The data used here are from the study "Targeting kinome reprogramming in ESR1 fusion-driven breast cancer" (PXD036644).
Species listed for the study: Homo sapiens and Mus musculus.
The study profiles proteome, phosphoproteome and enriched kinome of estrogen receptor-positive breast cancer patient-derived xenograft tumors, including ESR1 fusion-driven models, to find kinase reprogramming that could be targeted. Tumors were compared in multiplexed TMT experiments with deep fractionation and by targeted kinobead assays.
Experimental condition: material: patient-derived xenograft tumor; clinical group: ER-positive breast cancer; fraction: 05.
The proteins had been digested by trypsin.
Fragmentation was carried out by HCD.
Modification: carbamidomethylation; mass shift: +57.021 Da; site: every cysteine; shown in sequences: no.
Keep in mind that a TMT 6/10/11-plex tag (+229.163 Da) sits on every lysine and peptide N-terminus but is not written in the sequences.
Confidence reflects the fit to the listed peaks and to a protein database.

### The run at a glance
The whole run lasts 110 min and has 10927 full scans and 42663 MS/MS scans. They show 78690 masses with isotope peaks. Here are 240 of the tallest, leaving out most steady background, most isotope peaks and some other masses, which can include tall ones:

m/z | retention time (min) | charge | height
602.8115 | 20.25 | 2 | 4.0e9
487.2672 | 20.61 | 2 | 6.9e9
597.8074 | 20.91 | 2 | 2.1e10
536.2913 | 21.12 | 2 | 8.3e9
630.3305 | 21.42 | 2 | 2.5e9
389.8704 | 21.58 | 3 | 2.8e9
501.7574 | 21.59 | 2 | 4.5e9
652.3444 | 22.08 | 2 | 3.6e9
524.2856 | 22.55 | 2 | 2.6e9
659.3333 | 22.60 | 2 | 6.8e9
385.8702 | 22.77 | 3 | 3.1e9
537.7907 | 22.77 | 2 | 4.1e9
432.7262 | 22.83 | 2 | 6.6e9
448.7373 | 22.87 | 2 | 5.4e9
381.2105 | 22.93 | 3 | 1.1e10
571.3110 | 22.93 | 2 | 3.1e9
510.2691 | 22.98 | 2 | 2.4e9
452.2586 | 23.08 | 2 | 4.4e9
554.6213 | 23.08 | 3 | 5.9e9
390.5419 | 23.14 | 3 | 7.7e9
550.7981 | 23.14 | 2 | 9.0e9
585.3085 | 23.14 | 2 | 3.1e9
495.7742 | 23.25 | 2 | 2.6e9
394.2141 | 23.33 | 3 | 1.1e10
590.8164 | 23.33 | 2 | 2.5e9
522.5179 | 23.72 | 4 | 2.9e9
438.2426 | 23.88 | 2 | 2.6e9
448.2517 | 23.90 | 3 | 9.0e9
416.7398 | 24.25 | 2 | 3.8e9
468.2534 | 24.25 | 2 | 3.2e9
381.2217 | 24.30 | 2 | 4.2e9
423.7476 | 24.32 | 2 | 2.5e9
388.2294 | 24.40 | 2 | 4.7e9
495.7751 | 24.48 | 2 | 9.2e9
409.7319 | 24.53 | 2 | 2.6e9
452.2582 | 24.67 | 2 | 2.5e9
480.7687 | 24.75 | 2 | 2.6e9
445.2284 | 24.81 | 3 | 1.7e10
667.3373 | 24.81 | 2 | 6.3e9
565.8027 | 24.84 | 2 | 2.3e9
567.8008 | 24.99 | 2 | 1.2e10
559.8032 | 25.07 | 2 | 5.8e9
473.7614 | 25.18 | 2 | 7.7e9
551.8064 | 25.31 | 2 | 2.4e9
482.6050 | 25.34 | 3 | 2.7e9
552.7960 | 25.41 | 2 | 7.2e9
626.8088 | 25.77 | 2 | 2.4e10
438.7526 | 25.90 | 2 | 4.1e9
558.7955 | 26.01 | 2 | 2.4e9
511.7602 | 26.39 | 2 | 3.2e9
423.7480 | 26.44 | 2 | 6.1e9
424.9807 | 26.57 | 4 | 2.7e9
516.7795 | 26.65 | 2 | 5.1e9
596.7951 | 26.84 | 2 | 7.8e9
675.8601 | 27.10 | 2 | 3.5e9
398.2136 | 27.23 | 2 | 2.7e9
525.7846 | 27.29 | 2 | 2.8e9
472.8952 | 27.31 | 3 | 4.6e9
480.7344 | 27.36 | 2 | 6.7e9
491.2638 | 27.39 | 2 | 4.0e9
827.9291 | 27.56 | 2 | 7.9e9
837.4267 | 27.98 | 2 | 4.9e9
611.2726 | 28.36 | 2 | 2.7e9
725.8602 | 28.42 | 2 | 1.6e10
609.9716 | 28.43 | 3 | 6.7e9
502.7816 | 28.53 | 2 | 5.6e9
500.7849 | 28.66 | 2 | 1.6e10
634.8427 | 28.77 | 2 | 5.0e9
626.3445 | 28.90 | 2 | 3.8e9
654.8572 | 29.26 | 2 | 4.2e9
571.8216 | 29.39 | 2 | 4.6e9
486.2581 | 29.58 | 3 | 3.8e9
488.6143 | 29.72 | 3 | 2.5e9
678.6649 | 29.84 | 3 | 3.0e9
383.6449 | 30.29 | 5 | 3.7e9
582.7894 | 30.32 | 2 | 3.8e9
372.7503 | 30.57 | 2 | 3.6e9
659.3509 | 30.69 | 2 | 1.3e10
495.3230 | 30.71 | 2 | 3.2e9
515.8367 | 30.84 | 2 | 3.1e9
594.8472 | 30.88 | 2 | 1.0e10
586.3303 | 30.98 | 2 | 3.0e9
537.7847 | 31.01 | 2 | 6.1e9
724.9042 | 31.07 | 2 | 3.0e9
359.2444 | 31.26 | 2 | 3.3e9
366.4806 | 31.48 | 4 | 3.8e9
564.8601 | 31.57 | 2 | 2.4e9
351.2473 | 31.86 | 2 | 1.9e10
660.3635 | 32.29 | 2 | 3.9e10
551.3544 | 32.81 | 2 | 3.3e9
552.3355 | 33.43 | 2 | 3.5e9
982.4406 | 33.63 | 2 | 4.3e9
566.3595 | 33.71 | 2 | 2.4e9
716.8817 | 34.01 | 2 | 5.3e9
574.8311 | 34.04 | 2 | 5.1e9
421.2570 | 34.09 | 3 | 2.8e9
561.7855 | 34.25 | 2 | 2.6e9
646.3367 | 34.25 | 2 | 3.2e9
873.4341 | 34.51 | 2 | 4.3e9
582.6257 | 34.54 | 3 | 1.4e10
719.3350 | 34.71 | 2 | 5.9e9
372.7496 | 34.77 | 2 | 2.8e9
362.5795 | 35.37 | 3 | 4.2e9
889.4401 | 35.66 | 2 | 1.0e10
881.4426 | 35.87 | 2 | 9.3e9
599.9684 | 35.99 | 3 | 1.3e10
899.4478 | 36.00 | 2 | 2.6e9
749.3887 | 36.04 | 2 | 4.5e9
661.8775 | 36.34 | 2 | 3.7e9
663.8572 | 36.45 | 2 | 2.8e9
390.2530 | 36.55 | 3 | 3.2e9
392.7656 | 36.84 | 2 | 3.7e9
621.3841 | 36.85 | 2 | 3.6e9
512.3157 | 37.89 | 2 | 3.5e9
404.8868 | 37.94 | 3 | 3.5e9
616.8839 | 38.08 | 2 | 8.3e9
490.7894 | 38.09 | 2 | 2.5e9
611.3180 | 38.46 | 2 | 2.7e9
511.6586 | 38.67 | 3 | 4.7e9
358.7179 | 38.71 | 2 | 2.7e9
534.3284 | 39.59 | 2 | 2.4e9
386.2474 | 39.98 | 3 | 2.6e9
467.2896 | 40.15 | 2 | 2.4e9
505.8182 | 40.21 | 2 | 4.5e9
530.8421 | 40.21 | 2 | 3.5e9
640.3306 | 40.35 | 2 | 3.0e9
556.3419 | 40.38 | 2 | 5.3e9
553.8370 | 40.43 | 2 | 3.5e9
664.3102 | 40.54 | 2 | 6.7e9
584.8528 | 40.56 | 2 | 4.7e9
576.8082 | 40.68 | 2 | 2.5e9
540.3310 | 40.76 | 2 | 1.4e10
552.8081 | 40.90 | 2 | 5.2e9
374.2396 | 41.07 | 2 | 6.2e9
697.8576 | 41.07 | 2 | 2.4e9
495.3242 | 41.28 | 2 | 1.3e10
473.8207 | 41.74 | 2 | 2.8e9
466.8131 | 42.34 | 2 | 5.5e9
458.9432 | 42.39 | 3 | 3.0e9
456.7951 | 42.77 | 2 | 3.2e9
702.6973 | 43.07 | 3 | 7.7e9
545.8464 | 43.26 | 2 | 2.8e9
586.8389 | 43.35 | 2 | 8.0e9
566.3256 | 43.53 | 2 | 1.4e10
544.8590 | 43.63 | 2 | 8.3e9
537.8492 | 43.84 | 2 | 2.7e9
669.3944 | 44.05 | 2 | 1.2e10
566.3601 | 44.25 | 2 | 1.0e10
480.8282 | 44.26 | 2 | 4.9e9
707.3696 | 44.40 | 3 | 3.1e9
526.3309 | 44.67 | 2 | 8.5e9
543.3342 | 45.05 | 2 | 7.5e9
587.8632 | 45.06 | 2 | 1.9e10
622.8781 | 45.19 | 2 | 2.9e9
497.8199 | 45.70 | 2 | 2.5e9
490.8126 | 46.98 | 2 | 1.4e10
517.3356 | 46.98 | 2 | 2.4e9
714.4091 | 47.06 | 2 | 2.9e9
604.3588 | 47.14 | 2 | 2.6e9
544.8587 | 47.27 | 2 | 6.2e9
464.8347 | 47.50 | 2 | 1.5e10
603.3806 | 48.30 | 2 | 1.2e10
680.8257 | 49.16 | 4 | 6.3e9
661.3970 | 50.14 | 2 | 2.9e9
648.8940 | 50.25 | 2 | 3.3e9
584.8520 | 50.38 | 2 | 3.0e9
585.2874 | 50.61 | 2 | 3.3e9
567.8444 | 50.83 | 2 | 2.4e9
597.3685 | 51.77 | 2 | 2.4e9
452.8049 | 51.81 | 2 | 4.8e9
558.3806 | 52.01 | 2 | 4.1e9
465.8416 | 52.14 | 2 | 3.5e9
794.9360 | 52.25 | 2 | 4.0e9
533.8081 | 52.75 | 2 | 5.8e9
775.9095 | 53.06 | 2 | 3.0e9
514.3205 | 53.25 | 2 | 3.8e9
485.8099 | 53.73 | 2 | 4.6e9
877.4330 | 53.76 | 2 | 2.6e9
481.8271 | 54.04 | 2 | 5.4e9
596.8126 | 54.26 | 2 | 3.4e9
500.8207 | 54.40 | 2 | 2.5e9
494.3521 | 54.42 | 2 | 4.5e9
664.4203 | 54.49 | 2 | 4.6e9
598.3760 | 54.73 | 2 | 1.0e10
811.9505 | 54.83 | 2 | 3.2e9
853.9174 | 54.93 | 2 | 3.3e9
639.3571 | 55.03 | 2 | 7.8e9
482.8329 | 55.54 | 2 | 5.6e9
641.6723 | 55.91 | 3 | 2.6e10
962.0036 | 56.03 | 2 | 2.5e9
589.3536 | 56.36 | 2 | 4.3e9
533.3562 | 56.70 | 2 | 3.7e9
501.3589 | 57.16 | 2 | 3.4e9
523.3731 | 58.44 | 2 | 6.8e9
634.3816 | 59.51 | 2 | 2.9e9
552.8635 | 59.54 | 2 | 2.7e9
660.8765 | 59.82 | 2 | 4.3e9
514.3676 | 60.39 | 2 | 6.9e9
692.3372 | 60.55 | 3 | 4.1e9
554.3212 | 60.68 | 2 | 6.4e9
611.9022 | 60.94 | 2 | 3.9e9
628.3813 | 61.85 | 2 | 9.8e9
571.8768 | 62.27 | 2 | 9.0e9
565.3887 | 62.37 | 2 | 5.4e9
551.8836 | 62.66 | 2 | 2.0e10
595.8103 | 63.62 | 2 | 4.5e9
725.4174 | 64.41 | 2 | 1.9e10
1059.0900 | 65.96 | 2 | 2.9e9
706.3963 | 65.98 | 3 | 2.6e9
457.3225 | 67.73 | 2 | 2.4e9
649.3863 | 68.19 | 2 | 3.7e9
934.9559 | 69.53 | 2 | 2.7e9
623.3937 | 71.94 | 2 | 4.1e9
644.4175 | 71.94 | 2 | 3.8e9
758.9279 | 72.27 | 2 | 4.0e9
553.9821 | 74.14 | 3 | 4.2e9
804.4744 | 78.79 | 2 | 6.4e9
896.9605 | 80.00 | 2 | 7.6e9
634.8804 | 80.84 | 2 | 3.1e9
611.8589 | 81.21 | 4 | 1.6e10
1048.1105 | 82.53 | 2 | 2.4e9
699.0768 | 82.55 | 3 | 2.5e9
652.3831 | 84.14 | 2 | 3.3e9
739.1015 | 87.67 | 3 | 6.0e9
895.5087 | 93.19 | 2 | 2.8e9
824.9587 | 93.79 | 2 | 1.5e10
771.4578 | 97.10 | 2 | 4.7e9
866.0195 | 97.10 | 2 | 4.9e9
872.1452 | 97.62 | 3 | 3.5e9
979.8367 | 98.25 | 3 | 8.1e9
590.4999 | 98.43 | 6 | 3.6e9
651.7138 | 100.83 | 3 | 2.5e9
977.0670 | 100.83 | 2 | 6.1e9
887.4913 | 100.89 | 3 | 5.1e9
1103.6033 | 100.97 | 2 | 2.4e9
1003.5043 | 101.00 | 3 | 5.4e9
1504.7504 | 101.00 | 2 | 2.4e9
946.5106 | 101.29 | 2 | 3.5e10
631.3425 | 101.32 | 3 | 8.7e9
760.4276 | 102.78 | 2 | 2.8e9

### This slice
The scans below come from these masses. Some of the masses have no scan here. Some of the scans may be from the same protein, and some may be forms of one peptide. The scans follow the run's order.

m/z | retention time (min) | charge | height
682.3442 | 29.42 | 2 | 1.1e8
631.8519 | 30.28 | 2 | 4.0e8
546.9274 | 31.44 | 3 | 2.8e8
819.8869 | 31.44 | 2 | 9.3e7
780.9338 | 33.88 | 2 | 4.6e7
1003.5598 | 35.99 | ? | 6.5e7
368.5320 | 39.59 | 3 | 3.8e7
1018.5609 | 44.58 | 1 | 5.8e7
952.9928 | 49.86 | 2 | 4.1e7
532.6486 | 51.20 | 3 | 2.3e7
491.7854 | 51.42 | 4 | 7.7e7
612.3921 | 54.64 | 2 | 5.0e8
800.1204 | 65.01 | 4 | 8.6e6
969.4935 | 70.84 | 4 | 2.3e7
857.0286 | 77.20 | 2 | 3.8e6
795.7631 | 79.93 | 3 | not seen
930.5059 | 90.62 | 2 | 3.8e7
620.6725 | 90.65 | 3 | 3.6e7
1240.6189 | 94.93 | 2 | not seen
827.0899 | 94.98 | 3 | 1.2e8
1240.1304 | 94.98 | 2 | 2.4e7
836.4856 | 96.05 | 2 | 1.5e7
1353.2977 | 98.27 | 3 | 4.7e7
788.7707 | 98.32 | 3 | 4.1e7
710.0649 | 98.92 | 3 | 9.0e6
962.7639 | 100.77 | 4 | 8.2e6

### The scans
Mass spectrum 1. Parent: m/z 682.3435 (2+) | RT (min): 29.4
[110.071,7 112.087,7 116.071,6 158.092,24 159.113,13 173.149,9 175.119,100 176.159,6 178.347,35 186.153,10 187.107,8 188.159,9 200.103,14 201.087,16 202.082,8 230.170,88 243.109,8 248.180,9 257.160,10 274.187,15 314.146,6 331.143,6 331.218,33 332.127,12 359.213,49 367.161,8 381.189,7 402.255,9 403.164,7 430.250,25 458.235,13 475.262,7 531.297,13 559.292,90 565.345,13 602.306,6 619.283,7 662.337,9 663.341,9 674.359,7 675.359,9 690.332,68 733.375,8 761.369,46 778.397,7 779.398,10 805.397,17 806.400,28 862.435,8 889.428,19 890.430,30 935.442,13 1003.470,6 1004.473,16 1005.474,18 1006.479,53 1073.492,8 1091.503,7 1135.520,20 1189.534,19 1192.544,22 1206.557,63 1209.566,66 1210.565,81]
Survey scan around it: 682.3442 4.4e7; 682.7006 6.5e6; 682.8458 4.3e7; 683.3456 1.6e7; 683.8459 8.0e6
Peptide call: EAEMAQNSVR 0.99
Labelled peaks: y1 = 175.119, b3 = 559.292, whole tag = 230.170, b4 = 690.332, b1 = 359.213, b5 = 761.369, a1 = 331.218, b2 = 430.250, y1-17 = 158.092, b6 = 889.428, y9 = 1005.474, y7 = 805.397, int AE = 201.087, y2 = 274.187, int AQ = 200.103, y4-17 = 458.235, int SV-28 = 159.113, a3 = 531.297, int AEM = 332.127, y2-17 = 257.160, a2 = 402.255, a4 = 662.337, int QN = 243.109, int NS = 202.082, a5 = 733.375, int SV = 187.107, y4 = 475.262, imm. R-17 = 112.087, y6 = 674.359, int AEMA = 403.164, b7 = 1003.470, int AQN = 314.146, int MAQ = 331.143

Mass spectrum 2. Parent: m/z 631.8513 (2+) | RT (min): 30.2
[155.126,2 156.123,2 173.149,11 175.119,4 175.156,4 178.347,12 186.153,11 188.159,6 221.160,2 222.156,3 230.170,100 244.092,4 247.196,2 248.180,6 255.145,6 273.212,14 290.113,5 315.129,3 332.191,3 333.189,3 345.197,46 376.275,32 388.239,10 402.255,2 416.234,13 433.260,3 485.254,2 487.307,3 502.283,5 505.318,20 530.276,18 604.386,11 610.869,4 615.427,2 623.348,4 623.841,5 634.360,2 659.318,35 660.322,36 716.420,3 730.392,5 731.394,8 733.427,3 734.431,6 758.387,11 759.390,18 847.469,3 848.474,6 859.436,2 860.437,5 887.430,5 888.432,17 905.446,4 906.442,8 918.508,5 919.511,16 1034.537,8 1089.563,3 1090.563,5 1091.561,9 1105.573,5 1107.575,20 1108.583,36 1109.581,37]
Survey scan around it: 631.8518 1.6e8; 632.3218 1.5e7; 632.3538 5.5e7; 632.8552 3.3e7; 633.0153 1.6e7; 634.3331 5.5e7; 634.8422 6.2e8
Peptide call: DANEVEK 0.99
Labelled peaks: whole tag = 230.170, b1 = 345.197, b4 = 659.318, y1 = 376.275, y2 = 505.318, b3 = 530.276, b2 = 416.234, b5 = 758.387, y3 = 604.386, a2 = 388.239, y6 = 918.508, a3 = 502.283, b6 = 887.430, a5 = 730.392, y2-18 = 487.307, y4 = 733.427, y5 = 847.469, int ANE = 315.129, a6 = 859.436

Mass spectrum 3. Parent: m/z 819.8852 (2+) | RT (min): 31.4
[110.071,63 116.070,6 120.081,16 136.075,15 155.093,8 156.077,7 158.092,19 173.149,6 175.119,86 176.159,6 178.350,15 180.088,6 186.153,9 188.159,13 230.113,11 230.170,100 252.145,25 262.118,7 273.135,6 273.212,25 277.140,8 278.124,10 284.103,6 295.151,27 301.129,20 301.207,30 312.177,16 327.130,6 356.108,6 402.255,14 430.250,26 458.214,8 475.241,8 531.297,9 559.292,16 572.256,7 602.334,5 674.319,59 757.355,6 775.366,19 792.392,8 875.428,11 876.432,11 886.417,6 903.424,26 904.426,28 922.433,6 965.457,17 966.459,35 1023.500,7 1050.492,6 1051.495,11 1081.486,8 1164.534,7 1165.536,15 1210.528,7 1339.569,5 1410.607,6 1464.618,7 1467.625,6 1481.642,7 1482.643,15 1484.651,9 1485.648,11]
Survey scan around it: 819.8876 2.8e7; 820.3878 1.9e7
Peptide call: AEEDTQFNYHR 0.99
Labelled peaks: whole tag = 230.170, y1 = 175.119, imm. H = 110.071, b4 = 674.319, b1 = 301.207, b6 iso1 = 904.426, y2-17 = 295.151, b2 = 430.250, b6 = 903.424, a1 = 273.212, int YH = 301.129, b5 = 775.366, y1-17 = 158.092, y7 = 965.457, imm. F = 120.081, y2 = 312.177, b3 = 559.292, imm. Y = 136.075, a2 = 402.255, int TQ = 230.113, a6 iso1 = 876.432, a6 = 875.428, a3 = 531.297, y3 = 475.241, y3-17 = 458.214, b8 = 1164.534, int FN = 262.118, y4-17 = 572.256, b5-18 = 757.355, int YH-28 = 273.135, b7 = 1050.492

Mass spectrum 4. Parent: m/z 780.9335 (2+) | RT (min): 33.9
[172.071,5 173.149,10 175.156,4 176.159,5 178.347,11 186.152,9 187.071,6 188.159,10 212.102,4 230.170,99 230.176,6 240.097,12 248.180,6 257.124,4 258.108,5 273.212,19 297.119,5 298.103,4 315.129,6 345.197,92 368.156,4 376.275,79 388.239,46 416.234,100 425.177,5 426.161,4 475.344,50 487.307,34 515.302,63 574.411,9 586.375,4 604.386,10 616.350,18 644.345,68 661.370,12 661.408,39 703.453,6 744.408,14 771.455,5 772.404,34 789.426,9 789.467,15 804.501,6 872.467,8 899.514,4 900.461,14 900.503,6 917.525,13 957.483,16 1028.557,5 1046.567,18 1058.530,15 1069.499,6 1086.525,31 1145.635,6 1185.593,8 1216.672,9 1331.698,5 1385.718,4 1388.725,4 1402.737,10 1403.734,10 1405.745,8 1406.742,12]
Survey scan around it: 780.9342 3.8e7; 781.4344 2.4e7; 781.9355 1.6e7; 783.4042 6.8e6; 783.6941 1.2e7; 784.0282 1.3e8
Peptide call: DAVEQQGEVK 0.99
Labelled peaks: b2 = 416.234, whole tag = 230.170, b1 = 345.197, y1 = 376.275, b4 = 644.345, b3 = 515.302, y2 = 475.344, a2 = 388.239, y4 = 661.408, b5 = 772.404, a3 = 487.307, b8 = 1086.525, a4 = 616.350, y7 = 1046.567, b7 = 957.483, a8 = 1058.530, y5 = 789.467, a5 = 744.408, b6 = 900.461, y6 = 917.525, int EQ-18 = 240.097, y3 = 604.386, y9 = 1216.672, a6 = 872.467, b9 = 1185.593, int GE = 187.071, y8 = 1145.635, y6-17 = 900.503, int QGE = 315.129, b8-17 = 1069.499, int EQ = 258.108, y7-18 = 1028.557, int QGE-18 = 297.119, y5-18 = 771.455, y3-18 = 586.375, y6-18 = 899.514, int QQ = 257.124

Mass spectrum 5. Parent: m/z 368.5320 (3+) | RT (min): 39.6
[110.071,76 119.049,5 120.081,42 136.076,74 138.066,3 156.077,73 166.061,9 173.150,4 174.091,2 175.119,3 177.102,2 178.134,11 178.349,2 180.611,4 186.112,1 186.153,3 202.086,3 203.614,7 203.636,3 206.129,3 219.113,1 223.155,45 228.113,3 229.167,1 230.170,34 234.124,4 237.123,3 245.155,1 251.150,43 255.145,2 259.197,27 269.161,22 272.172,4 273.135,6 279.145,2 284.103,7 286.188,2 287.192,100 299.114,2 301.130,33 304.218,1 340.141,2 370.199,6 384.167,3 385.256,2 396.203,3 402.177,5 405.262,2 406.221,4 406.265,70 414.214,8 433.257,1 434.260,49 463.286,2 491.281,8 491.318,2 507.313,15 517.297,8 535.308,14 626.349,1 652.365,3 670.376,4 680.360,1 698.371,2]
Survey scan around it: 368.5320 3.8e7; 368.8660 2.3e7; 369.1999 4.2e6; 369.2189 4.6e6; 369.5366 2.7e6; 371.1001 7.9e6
Peptide call: GFTYHLH 0.95
Labelled peaks: b1 = 287.192, imm. H = 110.071, imm. Y = 136.076, y1 = 156.077, a2 = 406.265, b2 = 434.260, y2-18 = 251.150, imm. F = 120.081, whole tag = 230.170, int YH = 301.130, a1 = 259.197, y2 = 269.161, a3 = 507.313, b3 = 535.308, int YHL = 414.214, b3-18 = 517.297, y3^2+ = 203.614, int YH-28 = 273.135, int TYH = 402.177, y3 = 406.221, a4 = 670.376, y1-18 = 138.066, int TYH-18 = 384.167, b4 = 698.371, b4-18 = 680.360

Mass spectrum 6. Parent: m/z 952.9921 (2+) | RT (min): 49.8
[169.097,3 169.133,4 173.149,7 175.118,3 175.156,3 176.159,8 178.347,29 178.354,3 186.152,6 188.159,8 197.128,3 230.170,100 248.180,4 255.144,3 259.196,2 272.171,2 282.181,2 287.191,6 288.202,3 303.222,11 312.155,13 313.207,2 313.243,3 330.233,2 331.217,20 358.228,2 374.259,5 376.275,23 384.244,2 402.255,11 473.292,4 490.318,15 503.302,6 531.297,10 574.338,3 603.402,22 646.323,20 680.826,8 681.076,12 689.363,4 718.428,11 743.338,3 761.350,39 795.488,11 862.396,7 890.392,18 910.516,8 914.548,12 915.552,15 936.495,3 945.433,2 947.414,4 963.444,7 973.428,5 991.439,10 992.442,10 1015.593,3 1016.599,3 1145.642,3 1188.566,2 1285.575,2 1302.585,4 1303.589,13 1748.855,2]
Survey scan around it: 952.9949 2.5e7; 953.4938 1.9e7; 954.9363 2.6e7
Peptide call: TAEDDETPVDLNK 0.99
Labelled peaks: whole tag = 230.170, b5 = 761.350, y1 = 376.275, y3 = 603.402, b4 = 646.323, b1 = 331.217, b6 = 890.392, y2 = 490.318, int PVD = 312.155, y6 = 914.548, y4 = 718.428, b2 = 402.255, a1 = 303.222, b3 = 531.297, b7 iso1 = 992.442, b7 = 991.439, a7 = 963.444, a6 = 862.396, a3 = 503.302, b7-18 = 973.428, a2 = 374.259, b10 = 1302.585, y2-17 = 473.292, int PV-28 = 169.133, y7 iso1 = 1016.599, b5-18 = 743.338, y7 = 1015.593, int PV = 197.128, b2-18 = 384.244

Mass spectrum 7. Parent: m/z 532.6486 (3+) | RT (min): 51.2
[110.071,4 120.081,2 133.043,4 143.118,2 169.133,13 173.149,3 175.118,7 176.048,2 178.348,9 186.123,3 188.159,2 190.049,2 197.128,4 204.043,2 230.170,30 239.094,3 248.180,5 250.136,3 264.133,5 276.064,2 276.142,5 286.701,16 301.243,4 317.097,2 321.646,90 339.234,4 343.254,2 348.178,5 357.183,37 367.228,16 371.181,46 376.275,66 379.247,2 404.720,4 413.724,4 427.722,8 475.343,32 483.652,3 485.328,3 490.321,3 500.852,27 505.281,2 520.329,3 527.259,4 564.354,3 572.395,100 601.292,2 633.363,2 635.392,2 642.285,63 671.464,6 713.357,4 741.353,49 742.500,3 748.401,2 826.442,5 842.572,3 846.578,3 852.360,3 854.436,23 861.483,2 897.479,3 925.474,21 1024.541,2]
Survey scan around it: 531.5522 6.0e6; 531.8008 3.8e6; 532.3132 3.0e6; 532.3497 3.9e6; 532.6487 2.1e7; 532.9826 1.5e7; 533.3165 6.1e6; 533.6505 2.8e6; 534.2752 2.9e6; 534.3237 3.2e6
Peptide call: HCDVLAVPVK 0.99
Labelled peaks: y3 = 572.395, b3^2+ = 321.646, y1 = 376.275, b3 = 642.285, b4 = 741.353, b4^2+ = 371.181, y2 = 475.343, whole tag = 230.170, b5 = 854.436, b6 = 925.474, y3^2+ = 286.701, b1 = 367.228, int VP-28 = 169.133, b5^2+ = 427.722, y4 = 671.464, b2^2+ = 264.133, a5 = 826.442, imm. H = 110.071, a4 = 713.357, int VP = 197.128, b2 = 527.259, imm. C(cam) = 133.043, a1 = 339.234, y5 = 742.500, a6 = 897.479, b7 = 1024.541, int CD = 276.064

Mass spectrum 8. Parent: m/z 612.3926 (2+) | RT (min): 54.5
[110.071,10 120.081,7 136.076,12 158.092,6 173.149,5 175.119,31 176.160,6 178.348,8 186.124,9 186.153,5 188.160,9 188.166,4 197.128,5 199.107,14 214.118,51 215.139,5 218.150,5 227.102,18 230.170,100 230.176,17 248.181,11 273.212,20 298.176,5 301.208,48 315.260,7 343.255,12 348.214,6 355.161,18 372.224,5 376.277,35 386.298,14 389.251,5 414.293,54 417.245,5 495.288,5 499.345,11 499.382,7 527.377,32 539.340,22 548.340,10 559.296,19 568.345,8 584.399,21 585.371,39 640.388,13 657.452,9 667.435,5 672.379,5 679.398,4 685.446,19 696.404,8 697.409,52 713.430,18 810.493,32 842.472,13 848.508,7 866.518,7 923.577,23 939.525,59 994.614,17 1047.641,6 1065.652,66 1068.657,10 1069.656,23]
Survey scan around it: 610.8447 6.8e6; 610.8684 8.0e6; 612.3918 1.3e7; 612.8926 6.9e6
Peptide call: ALLGTYK 0.99
Labelled peaks: whole tag = 230.170, b2 = 414.293, y4 = 697.409, b1 = 301.208, y1 = 376.277, y5 = 810.493, b3 = 527.377, y6 = 923.577, y2 = 539.340, b4 = 584.399, a1 = 273.212, b5 = 685.446, a2 = 386.298, y3 = 640.388, imm. Y = 136.076, a5 = 657.452, a3 = 499.382, b6 = 848.508, b5-18 = 667.435, y4-18 = 679.398

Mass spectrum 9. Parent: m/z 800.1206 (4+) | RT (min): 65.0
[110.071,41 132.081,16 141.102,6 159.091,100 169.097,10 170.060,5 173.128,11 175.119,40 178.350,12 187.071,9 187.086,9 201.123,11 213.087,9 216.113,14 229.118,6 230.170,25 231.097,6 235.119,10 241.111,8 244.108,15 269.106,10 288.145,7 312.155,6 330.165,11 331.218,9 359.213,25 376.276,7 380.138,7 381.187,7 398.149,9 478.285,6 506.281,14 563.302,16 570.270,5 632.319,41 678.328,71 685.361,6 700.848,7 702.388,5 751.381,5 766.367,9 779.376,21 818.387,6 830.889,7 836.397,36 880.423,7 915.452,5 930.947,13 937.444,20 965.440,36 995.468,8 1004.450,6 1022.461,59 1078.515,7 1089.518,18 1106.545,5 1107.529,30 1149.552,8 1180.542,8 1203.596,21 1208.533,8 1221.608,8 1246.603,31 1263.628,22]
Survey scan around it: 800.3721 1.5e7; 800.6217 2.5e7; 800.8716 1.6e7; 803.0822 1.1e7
Peptide call: EFGDTGEGWETVEMHPAYTEEELRR 0.99
Labelled peaks: imm. W = 159.091, b4 = 678.328, b8 = 1022.461, y10^2+ = 632.319, imm. H = 110.071, y1 = 175.119, b7 = 965.440, b6 = 836.397, y10-17 = 1246.603, b1 = 359.213, whole tag = 230.170, y10 = 1263.628, b5 = 779.376, a7 = 937.444, b3 = 563.302, int GW = 244.108, int GW-28 = 216.113, b2 = 506.281, y15^2+ = 930.947, int ETV = 330.165, int TV-28 = 173.128, int TV = 201.123, int HP = 235.119, int MH = 269.106, int PA = 169.097, y2 = 331.218, y12^2+ = 766.367, int EMH = 398.149, int GE = 187.071, int ET-18 = 213.087, a9 = 1180.542, b9 = 1208.533, int MH-28 = 241.111, y16^2+ = 995.468, y9-17 = 1149.552, y14^2+ = 880.423, y13^2+ = 830.889, y11^2+ = 700.848, y8-17 = 1078.515, int EMH-18 = 380.138, int VE = 229.118, int ETV-18 = 312.155, int PA-28 = 141.102, a2 = 478.285, b8-18 = 1004.450, int ET = 231.097, b6-18 = 818.387, y5-17 = 685.361, a5 = 751.381, y7-17 = 915.452, y5 = 702.388

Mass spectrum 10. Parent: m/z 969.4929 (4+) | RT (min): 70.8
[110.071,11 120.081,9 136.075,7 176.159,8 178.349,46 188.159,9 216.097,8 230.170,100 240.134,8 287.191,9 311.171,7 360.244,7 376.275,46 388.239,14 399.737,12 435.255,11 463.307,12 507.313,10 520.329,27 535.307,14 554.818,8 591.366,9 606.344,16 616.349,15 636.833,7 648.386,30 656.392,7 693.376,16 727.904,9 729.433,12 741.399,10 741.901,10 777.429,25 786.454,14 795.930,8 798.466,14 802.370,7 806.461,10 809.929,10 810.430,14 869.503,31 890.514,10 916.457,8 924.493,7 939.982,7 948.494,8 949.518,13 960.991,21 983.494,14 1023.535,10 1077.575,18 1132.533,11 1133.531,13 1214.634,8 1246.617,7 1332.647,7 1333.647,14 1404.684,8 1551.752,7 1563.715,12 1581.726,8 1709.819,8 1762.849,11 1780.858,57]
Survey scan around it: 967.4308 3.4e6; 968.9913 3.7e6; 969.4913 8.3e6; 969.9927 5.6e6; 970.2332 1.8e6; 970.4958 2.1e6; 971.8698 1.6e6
Peptide call: no peptide assigned

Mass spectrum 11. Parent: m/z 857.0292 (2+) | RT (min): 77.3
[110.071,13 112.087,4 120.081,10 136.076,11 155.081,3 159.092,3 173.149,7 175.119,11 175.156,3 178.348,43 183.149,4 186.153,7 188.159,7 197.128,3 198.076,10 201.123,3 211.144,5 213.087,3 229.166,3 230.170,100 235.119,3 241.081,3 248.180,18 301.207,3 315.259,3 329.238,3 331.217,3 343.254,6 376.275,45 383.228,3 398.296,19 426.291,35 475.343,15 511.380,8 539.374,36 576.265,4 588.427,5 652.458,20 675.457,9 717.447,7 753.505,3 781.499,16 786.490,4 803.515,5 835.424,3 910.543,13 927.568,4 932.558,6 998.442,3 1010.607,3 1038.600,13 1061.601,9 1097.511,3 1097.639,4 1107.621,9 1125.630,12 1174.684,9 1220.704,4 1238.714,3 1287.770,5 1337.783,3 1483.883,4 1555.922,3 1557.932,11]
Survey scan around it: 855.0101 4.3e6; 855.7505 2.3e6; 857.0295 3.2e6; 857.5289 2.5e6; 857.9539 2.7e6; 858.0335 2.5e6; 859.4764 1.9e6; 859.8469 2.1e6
Peptide call: PVLLEEQSIVK 0.99
Labelled peaks: whole tag = 230.170, y1 = 376.275, b3 = 539.374, b2 = 426.291, b4 = 652.458, a2 = 398.296, b5 = 781.499, y2 = 475.343, b7 = 1038.600, b6 = 910.543, b8 = 1125.630, y4 = 675.457, y7 = 1061.601, y8 = 1174.684, b8-18 = 1107.621, a3 = 511.380, y6 = 932.558, y3 = 588.427, y9 = 1287.770, y5 = 803.515, b9-18 = 1220.704, y5-17 = 786.490, a8 = 1097.639, b10 = 1337.783, a5 = 753.505, a7 = 1010.607, b9 = 1238.714, int SI = 201.123

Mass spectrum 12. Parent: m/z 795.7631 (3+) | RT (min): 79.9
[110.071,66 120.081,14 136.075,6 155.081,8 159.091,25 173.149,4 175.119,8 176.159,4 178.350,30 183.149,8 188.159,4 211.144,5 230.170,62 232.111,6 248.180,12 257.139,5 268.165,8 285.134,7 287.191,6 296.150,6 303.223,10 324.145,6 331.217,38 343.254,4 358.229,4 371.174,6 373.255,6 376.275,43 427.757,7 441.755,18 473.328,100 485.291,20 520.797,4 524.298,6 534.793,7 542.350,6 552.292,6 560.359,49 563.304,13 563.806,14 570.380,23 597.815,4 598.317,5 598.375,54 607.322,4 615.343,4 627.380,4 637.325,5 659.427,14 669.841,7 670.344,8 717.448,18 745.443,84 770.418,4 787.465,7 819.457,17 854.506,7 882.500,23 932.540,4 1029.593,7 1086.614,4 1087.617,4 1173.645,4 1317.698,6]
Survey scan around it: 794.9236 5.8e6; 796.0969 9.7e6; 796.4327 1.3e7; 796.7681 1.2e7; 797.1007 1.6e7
Peptide call: TPGIFHWGSSGPLCVSPK 0.99
Labelled peaks: y2 = 473.328, b5 = 745.443, imm. H = 110.071, whole tag = 230.170, b4 = 598.375, y3 = 560.359, y1 = 376.275, b1 = 331.217, imm. W = 159.091, b6 = 882.500, a4 = 570.380, b3 = 485.291, b6^2+ = 441.755, a5 = 717.448, y5 = 819.457, imm. F = 120.081, y4 = 659.427, b8^2+ iso1 = 563.806, b8^2+ = 563.304, a1 = 303.223, int PG = 155.081, int PL-28 = 183.149, b11-18^2+ iso1 = 670.344, int PGI = 268.165, a6 = 854.506, int FH = 285.134, b11-18^2+ = 669.841, b7^2+ = 534.793, y7 = 1029.593, int HW = 324.145, int HW-28 = 296.150, int PLC = 371.174, int PGIFH = 552.292, y11 = 1317.698, y3-18 = 542.350, int FH-28 = 257.139, b9-18^2+ iso1 = 598.317, int PL = 211.144, y8 iso1 = 1087.617, y6 = 932.540, b9-18^2+ = 597.815, y9 = 1173.645, y8 = 1086.614

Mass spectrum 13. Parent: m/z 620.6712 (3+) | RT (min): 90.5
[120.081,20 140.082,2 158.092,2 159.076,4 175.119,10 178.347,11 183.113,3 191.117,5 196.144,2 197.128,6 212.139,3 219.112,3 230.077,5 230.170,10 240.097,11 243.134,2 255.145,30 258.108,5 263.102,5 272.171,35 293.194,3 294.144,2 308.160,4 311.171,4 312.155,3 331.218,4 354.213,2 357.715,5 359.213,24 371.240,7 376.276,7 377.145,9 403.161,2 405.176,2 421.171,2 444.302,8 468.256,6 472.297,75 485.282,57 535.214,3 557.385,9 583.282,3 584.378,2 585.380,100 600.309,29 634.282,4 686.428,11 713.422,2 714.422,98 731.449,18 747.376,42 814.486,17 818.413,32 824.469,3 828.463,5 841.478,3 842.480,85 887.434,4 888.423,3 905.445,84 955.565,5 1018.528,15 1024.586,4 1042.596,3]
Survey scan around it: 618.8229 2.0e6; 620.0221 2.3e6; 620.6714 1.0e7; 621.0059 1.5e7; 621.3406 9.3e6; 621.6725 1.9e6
Peptide call: ELLEQISAFDNVPR 0.99
Labelled peaks: b3 = 585.380, b4 = 714.422, b5 = 842.480, y8 = 905.445, b2 = 472.297, y4 = 485.282, y6 = 747.376, y2 = 272.171, y7 = 818.413, y2-17 = 255.145, y5 = 600.309, b1 = 359.213, imm. F = 120.081, a5 = 814.486, y9 = 1018.528, a4 = 686.428, int EQ-18 = 240.097, whole tag = 230.170, y1 = 175.119, a3 = 557.385, int FDN = 377.145, a2 = 444.302, y3 = 371.240, y4-17 = 468.256, int VP = 197.128, b6 = 955.565, int DN = 230.077, int FD = 263.102, int AF-28 = 191.117, int EQ = 258.108, a1 = 331.218, b7-18 = 1024.586, y8-18 = 887.434, int NVP = 311.171, int SA = 159.076, y5-17 = 583.282, b5-18 = 824.469, b7 = 1042.596, int AF = 219.112, y8-17 = 888.423, int LE = 243.134, int SAFD = 421.171, y1-17 = 158.092, y3-17 = 354.213

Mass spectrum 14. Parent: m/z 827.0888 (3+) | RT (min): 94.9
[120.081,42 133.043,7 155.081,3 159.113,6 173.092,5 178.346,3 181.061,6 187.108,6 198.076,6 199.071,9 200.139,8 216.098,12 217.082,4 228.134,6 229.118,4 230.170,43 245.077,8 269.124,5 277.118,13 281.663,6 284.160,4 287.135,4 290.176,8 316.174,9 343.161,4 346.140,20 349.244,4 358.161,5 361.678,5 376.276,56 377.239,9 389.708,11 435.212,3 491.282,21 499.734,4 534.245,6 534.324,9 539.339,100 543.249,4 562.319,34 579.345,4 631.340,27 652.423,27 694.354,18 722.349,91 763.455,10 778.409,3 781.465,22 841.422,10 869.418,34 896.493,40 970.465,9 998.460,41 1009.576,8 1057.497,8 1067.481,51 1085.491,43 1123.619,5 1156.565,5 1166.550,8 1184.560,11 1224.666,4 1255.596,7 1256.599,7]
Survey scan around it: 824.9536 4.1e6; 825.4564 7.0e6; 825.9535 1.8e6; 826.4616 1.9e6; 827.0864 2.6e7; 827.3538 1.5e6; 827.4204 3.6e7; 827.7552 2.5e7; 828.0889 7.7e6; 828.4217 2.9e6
Peptide call: FNACFESVATNIDEIYK 0.99
Labelled peaks: y2 = 539.339, b4 = 722.349, y1 = 376.276, b7-18 = 1067.481, b7 = 1085.491, whole tag = 230.170, imm. F = 120.081, b6 = 998.460, y5 = 896.493, b3 = 562.319, b5 = 869.418, y3 = 652.423, y4 = 781.465, b2 = 491.282, a4 = 694.354, int FE = 277.118, int TN = 216.098, b8 = 1184.560, a5 = 841.422, y4-18 = 763.455, a6 = 970.465, b1 = 377.239, a3 = 534.324, int ES-18 = 199.071, int NI-28 = 200.139, a7 = 1057.497, y6 = 1009.576, int DE = 245.077, b8-18 = 1166.550, b9 iso1 = 1256.599, b9 = 1255.596, imm. C(cam) = 133.043, int NI = 228.134, int SV-28 = 159.113, int SV = 187.108, int ATN-18 = 269.124, int IDE = 358.161, int AT = 173.092, a8 = 1156.565, y7 = 1123.619, y8 = 1224.666, int ID = 229.118, a1 = 349.244, int NID = 343.161, int ATN = 287.135, int ES = 217.082, int AT-18 = 155.081

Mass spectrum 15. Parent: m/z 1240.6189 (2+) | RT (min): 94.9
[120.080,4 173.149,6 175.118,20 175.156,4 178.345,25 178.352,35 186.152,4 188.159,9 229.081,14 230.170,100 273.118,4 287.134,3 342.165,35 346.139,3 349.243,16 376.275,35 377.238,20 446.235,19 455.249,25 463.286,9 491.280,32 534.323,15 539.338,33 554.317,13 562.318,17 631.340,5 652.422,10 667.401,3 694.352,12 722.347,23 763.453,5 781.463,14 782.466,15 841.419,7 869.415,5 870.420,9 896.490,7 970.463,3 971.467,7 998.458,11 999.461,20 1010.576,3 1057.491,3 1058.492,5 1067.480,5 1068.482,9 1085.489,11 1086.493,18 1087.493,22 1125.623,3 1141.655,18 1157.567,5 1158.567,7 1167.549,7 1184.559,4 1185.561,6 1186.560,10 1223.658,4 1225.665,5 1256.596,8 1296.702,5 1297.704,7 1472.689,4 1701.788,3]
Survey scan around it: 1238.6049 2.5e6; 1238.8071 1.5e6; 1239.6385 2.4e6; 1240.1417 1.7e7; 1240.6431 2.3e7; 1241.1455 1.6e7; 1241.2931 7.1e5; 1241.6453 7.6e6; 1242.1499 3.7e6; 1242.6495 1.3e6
Against scan 14, the neutral mass is about 0.98 Da heavier. The peaks in common include that scan's b6, b7, b8, y1, y2, y3, y4 and y5.
Peptide call: FNACFESVATN[Deamidated]IDEIYK 0.70
Labelled peaks: whole tag = 230.170, y1 = 376.275, y2 = 539.338, b2 = 491.280, b4 = 722.347, b1 = 377.238, b3 = 562.318, a1 = 349.243, a3 = 534.323, y4 = 781.463, a4 = 694.352, b7 = 1085.489, b6 = 998.458, y3 = 652.422, a2 = 463.286, a5 = 841.419, y5 = 896.490, b5 = 869.415, y4-18 = 763.453, b7-18 = 1067.480, imm. F = 120.080, b8 = 1184.559, a7 = 1057.491, a6 = 970.463

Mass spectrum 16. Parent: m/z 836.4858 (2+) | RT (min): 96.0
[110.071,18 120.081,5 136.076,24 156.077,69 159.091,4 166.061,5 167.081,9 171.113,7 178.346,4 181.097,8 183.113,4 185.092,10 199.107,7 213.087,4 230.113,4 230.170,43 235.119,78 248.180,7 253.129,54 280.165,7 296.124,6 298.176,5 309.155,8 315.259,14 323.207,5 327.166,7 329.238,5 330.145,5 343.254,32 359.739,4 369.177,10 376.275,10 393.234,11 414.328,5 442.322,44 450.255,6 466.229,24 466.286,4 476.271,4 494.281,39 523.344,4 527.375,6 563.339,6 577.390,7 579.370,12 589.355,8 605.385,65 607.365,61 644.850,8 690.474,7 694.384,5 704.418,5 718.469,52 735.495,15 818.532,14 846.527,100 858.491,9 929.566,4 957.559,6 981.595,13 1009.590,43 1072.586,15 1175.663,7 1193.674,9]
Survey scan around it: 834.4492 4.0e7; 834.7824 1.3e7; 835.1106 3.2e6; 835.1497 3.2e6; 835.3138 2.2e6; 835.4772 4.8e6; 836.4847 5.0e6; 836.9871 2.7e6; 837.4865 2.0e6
Peptide call: IVYLQYPSLIPH 0.99
Labelled peaks: b5 = 846.527, y2-18 = 235.119, y1 = 156.077, b3 = 605.385, y2 = 253.129, b4 = 718.469, b2 = 442.322, whole tag = 230.170, b6 = 1009.590, b1 = 343.254, imm. Y = 136.076, imm. H = 110.071, a5 = 818.532, a1 = 315.259, a6 = 981.595, int PS = 185.092, b8 = 1193.674, int PS-18 = 167.081, a3 = 577.390, a4 = 690.474, int PSL-18 = 280.165, b8-18 = 1175.663, int PSL = 298.176, a2 = 414.328

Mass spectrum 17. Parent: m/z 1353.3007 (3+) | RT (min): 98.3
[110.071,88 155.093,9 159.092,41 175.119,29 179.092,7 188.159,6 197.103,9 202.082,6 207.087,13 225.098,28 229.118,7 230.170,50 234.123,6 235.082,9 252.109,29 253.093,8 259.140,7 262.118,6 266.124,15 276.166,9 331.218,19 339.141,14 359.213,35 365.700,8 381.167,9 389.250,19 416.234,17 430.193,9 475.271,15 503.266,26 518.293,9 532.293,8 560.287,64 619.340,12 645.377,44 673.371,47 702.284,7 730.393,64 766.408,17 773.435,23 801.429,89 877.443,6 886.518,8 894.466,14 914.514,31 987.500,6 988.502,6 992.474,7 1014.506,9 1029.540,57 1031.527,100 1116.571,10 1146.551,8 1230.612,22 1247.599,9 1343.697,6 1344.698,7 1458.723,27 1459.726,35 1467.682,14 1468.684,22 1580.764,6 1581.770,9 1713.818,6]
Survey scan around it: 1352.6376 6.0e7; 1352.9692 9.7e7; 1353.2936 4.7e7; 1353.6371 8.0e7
Peptide call: unassigned

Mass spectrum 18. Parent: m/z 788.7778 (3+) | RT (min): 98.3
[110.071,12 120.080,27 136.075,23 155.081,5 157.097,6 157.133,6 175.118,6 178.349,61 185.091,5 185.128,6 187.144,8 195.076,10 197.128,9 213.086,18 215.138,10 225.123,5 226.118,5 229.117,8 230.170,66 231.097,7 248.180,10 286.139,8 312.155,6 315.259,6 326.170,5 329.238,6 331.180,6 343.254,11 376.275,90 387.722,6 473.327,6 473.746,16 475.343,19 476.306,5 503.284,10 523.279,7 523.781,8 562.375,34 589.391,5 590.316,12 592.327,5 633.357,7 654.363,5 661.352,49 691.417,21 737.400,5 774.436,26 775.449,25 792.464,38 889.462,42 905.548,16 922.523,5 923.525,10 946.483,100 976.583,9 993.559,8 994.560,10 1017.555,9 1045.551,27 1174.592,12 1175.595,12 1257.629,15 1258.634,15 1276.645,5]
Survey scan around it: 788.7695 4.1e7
Peptide call: ICSALDGVETLAITESVK 0.90
Labelled peaks: b7 = 946.483, y1 = 376.275, whole tag = 230.170, b4 = 661.352, b6 = 889.462, y5 = 792.464, y3 = 562.375, b8 = 1045.551, b5 = 774.436, y4 = 691.417, y2 = 475.343, int ET-18 = 213.086, y6 = 905.548, b10-18 iso1 = 1258.634, b10-18 = 1257.629, b9 iso1 = 1175.595, b9 = 1174.592, b3 = 590.316, b1 = 343.254, int TL = 215.138, b2 = 503.284, int TL-18 = 197.128, y7 = 976.583, a8 = 1017.555, int LDG = 286.139, int LD = 229.117, int TL-28 = 187.144, int ET = 231.097, a4 = 633.357, int GV = 157.097, int AL = 185.128, int AL-28 = 157.133, a1 = 315.259

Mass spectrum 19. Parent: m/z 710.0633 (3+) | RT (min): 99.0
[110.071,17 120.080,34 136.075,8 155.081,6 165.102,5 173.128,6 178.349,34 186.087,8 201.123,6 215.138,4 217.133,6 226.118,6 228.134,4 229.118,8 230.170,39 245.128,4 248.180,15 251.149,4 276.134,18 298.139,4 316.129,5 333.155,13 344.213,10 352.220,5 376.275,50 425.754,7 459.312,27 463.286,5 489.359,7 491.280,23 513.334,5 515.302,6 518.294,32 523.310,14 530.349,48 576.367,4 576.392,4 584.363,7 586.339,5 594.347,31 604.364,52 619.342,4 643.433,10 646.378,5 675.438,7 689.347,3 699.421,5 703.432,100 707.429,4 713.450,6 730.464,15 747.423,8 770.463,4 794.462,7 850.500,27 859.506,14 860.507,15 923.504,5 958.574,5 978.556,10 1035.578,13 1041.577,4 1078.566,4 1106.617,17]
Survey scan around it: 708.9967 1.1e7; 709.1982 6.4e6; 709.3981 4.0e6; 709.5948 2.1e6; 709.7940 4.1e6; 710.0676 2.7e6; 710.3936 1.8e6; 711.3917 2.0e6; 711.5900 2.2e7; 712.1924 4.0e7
Peptide call: NFLVFQGAVESIAM[Oxidation]K 0.99
Labelled peaks: b4 = 703.432, b3 = 604.364, y1 = 376.275, y3-64 = 530.349, whole tag = 230.170, imm. F = 120.080, y3 = 594.347, b5 = 850.500, y2-64 = 459.312, b2 = 491.280, int FQ = 276.134, b8 = 1106.617, y6-64 iso1 = 860.507, y5-64 = 730.464, y6-64 = 859.506, y2 = 523.310, b7 = 1035.578, int FQG = 333.155, b6 = 978.556, y4-64 = 643.433, b1 = 344.213, int VE = 229.118, int QG = 186.087, a4 = 675.438, y5 = 794.462, int SI = 201.123, int SI-28 = 173.128, y7-64 = 958.574, y6 = 923.504, a2 = 463.286, int GAV = 228.134, a3 = 576.367, y4 = 707.429

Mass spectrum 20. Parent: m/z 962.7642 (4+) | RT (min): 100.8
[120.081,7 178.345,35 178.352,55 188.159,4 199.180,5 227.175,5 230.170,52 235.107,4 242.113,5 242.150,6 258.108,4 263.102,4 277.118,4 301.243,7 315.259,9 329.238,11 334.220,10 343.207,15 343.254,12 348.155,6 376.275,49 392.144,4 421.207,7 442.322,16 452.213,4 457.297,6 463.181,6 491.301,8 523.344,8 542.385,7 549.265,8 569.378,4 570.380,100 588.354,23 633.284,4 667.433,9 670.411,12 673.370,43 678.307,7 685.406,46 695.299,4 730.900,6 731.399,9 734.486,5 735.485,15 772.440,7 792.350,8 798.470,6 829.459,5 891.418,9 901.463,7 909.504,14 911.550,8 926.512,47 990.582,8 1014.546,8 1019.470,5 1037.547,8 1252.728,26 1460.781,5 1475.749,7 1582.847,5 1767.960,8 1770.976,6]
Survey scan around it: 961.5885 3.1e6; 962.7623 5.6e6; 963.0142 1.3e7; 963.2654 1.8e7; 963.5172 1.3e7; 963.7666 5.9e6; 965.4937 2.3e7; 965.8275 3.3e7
Peptide call: VLQPPPEQENVQYAGLDFEAILLQPGSPPDK 0.90
Labelled peaks: b3 = 570.380, whole tag = 230.170, y1 = 376.275, y7 = 926.512, y4 = 685.406, y3 = 588.354, b2 = 442.322, y4^2+ = 343.207, b1 = 329.238, b4 = 667.433, y8-17 = 1037.547, b7 = 990.582, y2 = 491.301, int PPPEQ = 549.265, a1 = 301.243, y5 = 772.440, a3 = 542.385, imm. F = 120.081, int PPPEQE = 678.307, int PPPE = 421.207, int FEA = 348.155, int LQ = 242.150, int DFEA = 463.181, y6 = 829.459, int PGS = 242.113, int IL-28 = 199.180, int IL = 227.175, b11 = 1460.781, int PPEQEN = 695.299, int FE = 277.118, int EQ = 258.108, int DF = 263.102, int YA = 235.107, int DFE = 392.144, int PPEQ = 452.213
Looks chimeric with: LNTDPMLLQFFK/2 at m/z 963.05, with b2 = 457.297, y2 = 523.344, y3 = 670.411, b4 = 673.370, y4 = 798.470, b6 = 901.463, y5 = 911.550, b7 = 1014.546, y8 = 1252.728, y11 = 1582.847

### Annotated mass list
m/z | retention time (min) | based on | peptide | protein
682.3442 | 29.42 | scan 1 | EAEMAQNSVR | JUP
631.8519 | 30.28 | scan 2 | DANEVEK | SCIN
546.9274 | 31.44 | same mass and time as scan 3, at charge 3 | AEEDTQFNYHR | SMC1A
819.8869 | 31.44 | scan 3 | AEEDTQFNYHR | SMC1A
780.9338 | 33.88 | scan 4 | DAVEQQGEVK | LYAR
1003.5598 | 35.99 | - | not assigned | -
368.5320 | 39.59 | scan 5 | GFTYHLH | SCIN
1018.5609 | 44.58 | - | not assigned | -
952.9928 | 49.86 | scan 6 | TAEDDETPVDLNK | PIK3C2A
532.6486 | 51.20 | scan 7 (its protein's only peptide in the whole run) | HCDVLAVPVK | ZCCHC3 (rests on one peptide)
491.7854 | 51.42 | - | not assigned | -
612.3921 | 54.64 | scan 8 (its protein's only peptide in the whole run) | ALLGTYK | LITAF (rests on one peptide)
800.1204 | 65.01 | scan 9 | EFGDTGEGWETVEMHPAYTEEELRR | NUCB1
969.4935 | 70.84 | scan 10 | not assigned | -
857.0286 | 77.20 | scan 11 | PVLLEEQSIVK | CTPS2
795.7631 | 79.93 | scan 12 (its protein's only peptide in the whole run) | TPGIFHWGSSGPLCVSPK | Cd93 (rests on one peptide)
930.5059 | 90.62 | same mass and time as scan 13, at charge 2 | ELLEQISAFDNVPR | LYAR
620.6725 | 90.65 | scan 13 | ELLEQISAFDNVPR | LYAR
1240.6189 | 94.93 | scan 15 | FNACFESVATN[Deamidated]IDEIYK (uncertain) | SMC1A, if the peptide is right
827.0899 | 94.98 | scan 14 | FNACFESVATNIDEIYK | SMC1A
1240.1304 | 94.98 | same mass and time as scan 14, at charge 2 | FNACFESVATNIDEIYK | SMC1A
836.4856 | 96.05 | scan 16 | IVYLQYPSLIPH | APEH
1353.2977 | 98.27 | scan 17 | not assigned | -
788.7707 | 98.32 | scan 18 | ICSALDGVETLAITESVK | PIK3C2A
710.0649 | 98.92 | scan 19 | NFLVFQGAVESIAM[Oxidation]K | SMC1A
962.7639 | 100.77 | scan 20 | VLQPPPEQENVQYAGLDFEAILLQPGSPPDK | APEH

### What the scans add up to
- Scans 2 and 5: 2 peptides of Scinderin (SCIN, Q9Y6U3). These scans cover residues 57-63 and 661-667 of its 715 residues.
- Scans 3, 14 and 19: 3 peptides of Structural maintenance of chromosomes protein 1A (SMC1A, Q14683). These scans cover residues 132-146, 178-188 and 1070-1086 of its 1233 residues. Scan 15 may belong here too.
- Scans 4 and 13: 2 peptides of Cell growth-regulating nucleolar protein (LYAR, Q9NX58). These scans cover residues 96-109 and 176-185 of its 379 residues.
- Scans 6 and 18: 2 peptides of Phosphatidylinositol 4-phosphate 3-kinase C2 domain-containing subunit alpha (PIK3C2A, O00443). These scans cover residues 520-532 and 584-601 of its 1686 residues.
- Scans 16 and 20: 2 peptides of Acylamino-acid-releasing enzyme (APEH, P13798). These scans cover residues 314-325 and 467-497 of its 732 residues.